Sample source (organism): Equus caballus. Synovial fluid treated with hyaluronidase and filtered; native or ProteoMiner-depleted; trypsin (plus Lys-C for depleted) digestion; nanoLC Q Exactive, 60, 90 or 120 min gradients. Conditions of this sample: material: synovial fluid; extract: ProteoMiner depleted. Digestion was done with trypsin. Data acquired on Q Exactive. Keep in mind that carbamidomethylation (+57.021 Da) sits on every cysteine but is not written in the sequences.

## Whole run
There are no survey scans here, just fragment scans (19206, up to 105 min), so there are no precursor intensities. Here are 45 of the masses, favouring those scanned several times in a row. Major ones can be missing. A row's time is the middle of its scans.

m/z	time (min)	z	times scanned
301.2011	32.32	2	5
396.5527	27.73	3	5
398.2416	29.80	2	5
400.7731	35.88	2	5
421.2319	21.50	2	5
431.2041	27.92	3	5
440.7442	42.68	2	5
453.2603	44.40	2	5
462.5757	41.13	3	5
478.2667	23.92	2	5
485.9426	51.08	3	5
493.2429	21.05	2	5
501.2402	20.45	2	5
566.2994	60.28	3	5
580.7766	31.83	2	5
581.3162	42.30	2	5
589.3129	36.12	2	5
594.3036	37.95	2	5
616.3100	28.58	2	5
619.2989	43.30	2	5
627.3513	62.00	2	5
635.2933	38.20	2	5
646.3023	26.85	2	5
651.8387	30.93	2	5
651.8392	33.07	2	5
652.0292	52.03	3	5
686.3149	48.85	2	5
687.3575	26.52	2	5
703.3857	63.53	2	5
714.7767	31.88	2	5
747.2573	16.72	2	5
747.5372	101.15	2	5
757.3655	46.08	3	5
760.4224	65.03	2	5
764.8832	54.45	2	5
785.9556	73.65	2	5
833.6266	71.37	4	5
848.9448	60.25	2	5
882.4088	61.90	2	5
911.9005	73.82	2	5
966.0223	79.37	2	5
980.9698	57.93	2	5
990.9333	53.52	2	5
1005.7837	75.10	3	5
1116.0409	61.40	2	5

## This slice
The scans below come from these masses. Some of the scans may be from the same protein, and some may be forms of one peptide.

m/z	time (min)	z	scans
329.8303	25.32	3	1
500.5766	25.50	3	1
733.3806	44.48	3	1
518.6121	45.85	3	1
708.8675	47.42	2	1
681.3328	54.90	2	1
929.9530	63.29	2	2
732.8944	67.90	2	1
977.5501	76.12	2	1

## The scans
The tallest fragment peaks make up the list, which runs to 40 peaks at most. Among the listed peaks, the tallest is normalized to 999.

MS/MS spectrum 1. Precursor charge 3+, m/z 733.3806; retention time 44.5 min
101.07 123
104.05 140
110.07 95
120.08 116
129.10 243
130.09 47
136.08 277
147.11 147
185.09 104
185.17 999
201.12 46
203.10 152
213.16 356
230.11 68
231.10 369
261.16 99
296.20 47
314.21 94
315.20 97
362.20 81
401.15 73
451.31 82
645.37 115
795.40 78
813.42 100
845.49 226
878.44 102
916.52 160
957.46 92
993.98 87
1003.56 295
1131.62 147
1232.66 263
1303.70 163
Suggested sequence: LVTEMGTYATQSALSSSRPAK
Probability: 99%
From: Coatomer subunit beta (COPB1, F6YZP7)
Annotation: imm. Q (101.07), imm. M (104.05), y1-H2O+ (129.10), y1-NH3+ (130.09), imm. Y (136.08), y1+ (147.11), a2+ (185.17), y2-NH3+ (201.12), int TE-CO (203.10), b2+ (213.16), int TQ (230.11), int TE (231.10), b3-H2O+ (296.20), b3+ (314.21), y3+ (315.20), y6+ (645.37), y8+ (845.49), y17++ (878.44), y9+ (916.52), y10+ (1003.56), y11+ (1131.62), y12+ (1232.66), y13+ (1303.70)

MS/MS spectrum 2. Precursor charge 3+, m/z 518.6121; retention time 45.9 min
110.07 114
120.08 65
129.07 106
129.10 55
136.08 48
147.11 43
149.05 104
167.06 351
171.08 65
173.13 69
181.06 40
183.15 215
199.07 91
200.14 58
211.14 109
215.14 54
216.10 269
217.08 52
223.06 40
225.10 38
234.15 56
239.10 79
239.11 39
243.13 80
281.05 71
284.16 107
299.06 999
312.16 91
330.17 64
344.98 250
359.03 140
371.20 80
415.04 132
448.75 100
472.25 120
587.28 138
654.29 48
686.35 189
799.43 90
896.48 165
Suggested sequence: TNLESLPLVDTHSK
Probability: 99%
From: Vimentin (VIM, F7B5C4)
Annotation: imm. H (110.07), y1-H2O+ (129.10), y1+ (147.11), b2-NH3+ (199.07), b2+ (216.10), y2+ (234.15), b3-NH3+ (312.16), int LES (330.17), y3+ (371.20), y8++ (448.75), y4+ (472.25), y5+ (587.28), y6+ (686.35), y7+ (799.43), y8+ (896.48)

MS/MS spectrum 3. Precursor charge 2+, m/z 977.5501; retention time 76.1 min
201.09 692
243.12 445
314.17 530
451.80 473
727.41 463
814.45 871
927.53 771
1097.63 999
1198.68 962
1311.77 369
Suggested sequence: EALVETLTGILSPVQEVR
Probability: 90%
From: Importin 9 (IPO9, A0A9L0TRA1)
Annotation: b2+ (201.09), b3+ (314.17), y6+ (727.41), y7+ (814.45), y8+ (927.53), y10+ (1097.63), y11+ (1198.68), y12+ (1311.77)

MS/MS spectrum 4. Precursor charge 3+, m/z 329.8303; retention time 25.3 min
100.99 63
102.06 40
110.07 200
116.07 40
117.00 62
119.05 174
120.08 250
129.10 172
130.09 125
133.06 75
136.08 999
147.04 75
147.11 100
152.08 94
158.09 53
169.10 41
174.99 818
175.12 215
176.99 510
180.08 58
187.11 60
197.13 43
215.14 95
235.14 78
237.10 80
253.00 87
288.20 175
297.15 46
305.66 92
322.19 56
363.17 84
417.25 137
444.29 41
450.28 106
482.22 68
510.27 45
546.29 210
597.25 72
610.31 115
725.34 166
Suggested sequence: YVDCFRK
Probability: 98%
From: Histamine N-methyltransferase (HNMT, F7ATK9)
Annotation: imm. F (120.08), y1-H2O+ (129.10), y1-NH3+ (130.09), imm. Y (136.08), y1+ (147.11), a2+ (235.14), y4-NH3++ (297.15), y4++ (305.66), y5++ (363.17), y3+ (450.28), y4+ (610.31), y5+ (725.34)

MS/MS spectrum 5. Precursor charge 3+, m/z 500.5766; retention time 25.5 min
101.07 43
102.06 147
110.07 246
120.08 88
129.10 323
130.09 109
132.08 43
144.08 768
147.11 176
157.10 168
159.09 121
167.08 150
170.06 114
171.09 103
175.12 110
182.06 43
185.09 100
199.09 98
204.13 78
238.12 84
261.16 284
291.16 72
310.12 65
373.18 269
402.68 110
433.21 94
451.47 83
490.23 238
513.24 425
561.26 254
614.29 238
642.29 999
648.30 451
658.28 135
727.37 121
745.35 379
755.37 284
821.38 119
Suggested sequence: GRSPDELPSAGGDGGK
Probability: 99%
From: Protein diaphanous homolog 1 (DIAPH1, F6Y6I7)
Annotation: imm. E (102.06), y1-H2O+ (129.10), y1-NH3+ (130.09), y1+ (147.11), int SP-CO (157.10), int SP-H2O (167.08), int SP (185.09), y2+ (204.13), y3+ (261.16), y9++ (373.18), y5+ (433.21), y6+ (490.23), b5+ (513.24), y7+ (561.26), a6+ (614.29), b6+ (642.29), y8+ (648.30), a7+ (727.37), y9+ (745.35), b7+ (755.37)

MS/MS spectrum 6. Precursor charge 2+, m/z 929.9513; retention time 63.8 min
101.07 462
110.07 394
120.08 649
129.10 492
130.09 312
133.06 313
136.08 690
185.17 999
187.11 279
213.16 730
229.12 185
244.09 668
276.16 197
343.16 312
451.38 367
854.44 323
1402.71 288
Suggested sequence: VLDQYEQEGFNFLEK
Probability: 60%
Runners-up: other, 40%
From: Ubiquitin-like modifier-activating enzyme ATG7 (ATG7, A0A3Q2LU36), if the peptide is right
Annotation: imm. Q (101.07), imm. F (120.08), y1-H2O+ (129.10), y1-NH3+ (130.09), imm. Y (136.08), a2+ (185.17), b2+ (213.16), int LD (229.12), int DQ (244.09), y2+ (276.16), y7+ (854.44)

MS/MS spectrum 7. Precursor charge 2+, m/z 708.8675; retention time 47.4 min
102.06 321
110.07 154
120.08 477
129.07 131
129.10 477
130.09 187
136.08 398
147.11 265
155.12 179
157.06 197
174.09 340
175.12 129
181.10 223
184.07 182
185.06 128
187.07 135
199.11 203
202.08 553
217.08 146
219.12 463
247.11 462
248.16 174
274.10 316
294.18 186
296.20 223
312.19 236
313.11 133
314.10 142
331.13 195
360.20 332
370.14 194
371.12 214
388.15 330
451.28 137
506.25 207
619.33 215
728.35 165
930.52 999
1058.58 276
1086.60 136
Suggested sequence: NSEGVPTILEETK
Probability: 99%
From: Protein diaphanous homolog 1 (DIAPH1, F6Y6I7)
Annotation: imm. E (102.06), y1-H2O+ (129.10), y1-NH3+ (130.09), y1+ (147.11), a2+ (174.09), int PT-H2O (181.10), b2-H2O+ (184.07), b2-NH3+ (185.06), int EG (187.07), int PT (199.11), b2+ (202.08), int SE (217.08), y2+ (248.16), int SEG (274.10), int PTI-H2O (294.18), int PTI (312.19), b3-H2O+ (313.11), b3-NH3+ (314.10), b3+ (331.13), b4-H2O+ (370.14), b4-NH3+ (371.12), b4+ (388.15), y4+ (506.25), y5+ (619.33), y8+ (930.52), y10+ (1086.60)

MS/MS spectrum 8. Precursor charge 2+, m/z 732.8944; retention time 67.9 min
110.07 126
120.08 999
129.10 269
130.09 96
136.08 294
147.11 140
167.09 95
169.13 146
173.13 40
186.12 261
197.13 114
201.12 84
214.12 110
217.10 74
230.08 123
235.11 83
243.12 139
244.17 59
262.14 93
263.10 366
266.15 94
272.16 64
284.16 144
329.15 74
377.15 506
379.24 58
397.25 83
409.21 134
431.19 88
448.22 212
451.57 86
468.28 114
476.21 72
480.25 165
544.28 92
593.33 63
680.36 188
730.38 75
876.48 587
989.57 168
Suggested sequence: FDNVLPVSLAFDK
Probability: 99%
From: Ubiquitin-like modifier-activating enzyme ATG7 (ATG7, A0A3Q2LU36)
Annotation: imm. F (120.08), y1-H2O+ (129.10), y1-NH3+ (130.09), y1+ (147.11), int PV-CO (169.13), int SL-CO (173.13), int NV-CO (186.12), int PV (197.13), int SL (201.12), int NV (214.12), int DN (230.08), a2+ (235.11), y2+ (262.14), b2+ (263.10), int PVS-H2O (266.15), int SLA (272.16), int PVS (284.16), int DNV (329.15), b3+ (377.15), int LPVS (397.25), y3+ (409.21), a4+ (448.22), int PVSLA (468.28), b4+ (476.21), y4+ (480.25), y5+ (593.33), y6+ (680.36), y8+ (876.48), y9+ (989.57)

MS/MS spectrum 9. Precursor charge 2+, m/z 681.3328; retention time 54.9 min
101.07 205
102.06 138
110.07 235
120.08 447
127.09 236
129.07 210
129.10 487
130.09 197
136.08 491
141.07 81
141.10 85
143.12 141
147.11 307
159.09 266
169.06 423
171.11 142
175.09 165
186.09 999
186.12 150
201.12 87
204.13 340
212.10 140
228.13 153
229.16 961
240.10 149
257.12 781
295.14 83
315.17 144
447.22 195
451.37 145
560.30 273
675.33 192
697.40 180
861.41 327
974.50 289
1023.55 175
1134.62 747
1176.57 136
Suggested sequence: GQAMLWDLNEGK
Probability: 99%
From: Small ribosomal subunit protein RACK1 (RACK1, F7AWX3)
Annotation: imm. Q (101.07), imm. E (102.06), y1-H2O+ (129.10), y1-NH3+ (130.09), y1+ (147.11), imm. W (159.09), b2-NH3+ (169.06), b2+ (186.09), y2-H2O+ (186.12), y2+ (204.13), int LN (228.13), b3-NH3+ (240.10), b3+ (257.12), y3-H2O+ (315.17), y4+ (447.22), y5+ (560.30), y6+ (675.33), y7+ (861.41), y8+ (974.50), y10+ (1176.57)

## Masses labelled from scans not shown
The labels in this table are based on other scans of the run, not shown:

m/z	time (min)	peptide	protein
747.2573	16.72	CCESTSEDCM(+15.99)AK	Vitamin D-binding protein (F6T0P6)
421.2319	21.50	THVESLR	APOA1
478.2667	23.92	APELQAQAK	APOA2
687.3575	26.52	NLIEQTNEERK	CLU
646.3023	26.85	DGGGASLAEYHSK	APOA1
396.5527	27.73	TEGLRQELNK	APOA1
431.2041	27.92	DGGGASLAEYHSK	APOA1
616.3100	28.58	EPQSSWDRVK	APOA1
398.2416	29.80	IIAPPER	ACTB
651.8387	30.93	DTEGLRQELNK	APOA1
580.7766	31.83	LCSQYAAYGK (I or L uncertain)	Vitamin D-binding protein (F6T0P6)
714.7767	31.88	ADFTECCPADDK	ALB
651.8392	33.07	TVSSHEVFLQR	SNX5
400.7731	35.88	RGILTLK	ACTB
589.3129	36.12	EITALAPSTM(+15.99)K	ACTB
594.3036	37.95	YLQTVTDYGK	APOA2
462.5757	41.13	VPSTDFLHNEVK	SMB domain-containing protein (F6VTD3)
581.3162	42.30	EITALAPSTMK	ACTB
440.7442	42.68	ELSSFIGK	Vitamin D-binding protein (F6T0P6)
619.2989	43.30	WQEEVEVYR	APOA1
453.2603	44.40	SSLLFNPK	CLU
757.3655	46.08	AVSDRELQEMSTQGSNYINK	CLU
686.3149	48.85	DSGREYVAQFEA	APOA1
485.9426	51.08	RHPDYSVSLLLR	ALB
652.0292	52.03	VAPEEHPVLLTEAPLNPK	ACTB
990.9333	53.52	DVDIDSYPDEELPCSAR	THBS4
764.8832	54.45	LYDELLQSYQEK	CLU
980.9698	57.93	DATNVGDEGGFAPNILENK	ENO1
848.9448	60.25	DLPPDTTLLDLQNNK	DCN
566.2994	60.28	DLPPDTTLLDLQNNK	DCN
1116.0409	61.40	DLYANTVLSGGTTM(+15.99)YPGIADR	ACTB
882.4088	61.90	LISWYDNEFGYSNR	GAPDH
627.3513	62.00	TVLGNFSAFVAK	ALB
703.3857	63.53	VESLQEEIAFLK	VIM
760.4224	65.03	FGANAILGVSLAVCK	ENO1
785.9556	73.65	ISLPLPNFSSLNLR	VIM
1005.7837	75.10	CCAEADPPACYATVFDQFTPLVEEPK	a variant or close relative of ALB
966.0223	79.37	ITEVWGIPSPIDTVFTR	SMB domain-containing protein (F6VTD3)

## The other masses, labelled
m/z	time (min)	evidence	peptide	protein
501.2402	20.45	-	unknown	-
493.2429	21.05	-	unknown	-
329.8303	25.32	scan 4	YVDCFRK	HNMT
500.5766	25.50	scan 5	GRSPDELPSAGGDGGK	DIAPH1
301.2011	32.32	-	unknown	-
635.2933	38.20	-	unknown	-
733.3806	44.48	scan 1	LVTEMGTYATQSALSSSRPAK	COPB1
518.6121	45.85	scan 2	TNLESLPLVDTHSK	VIM
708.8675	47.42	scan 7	NSEGVPTILEETK	DIAPH1
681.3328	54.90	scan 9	GQAMLWDLNEGK	RACK1
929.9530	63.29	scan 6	VLDQYEQEGFNFLEK (uncertain)	ATG7, if the peptide is right
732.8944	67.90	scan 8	FDNVLPVSLAFDK	ATG7
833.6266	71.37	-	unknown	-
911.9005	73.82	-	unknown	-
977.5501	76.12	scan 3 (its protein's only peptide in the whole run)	EALVETLTGILSPVQEVR	IPO9 (rests on one peptide)
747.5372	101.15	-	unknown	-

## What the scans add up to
- Scans 5 and 7: 2 peptides of Protein diaphanous homolog 1 (DIAPH1, F6Y6I7). These scans cover residues 20-35 and 1281-1293 of its 1300 residues.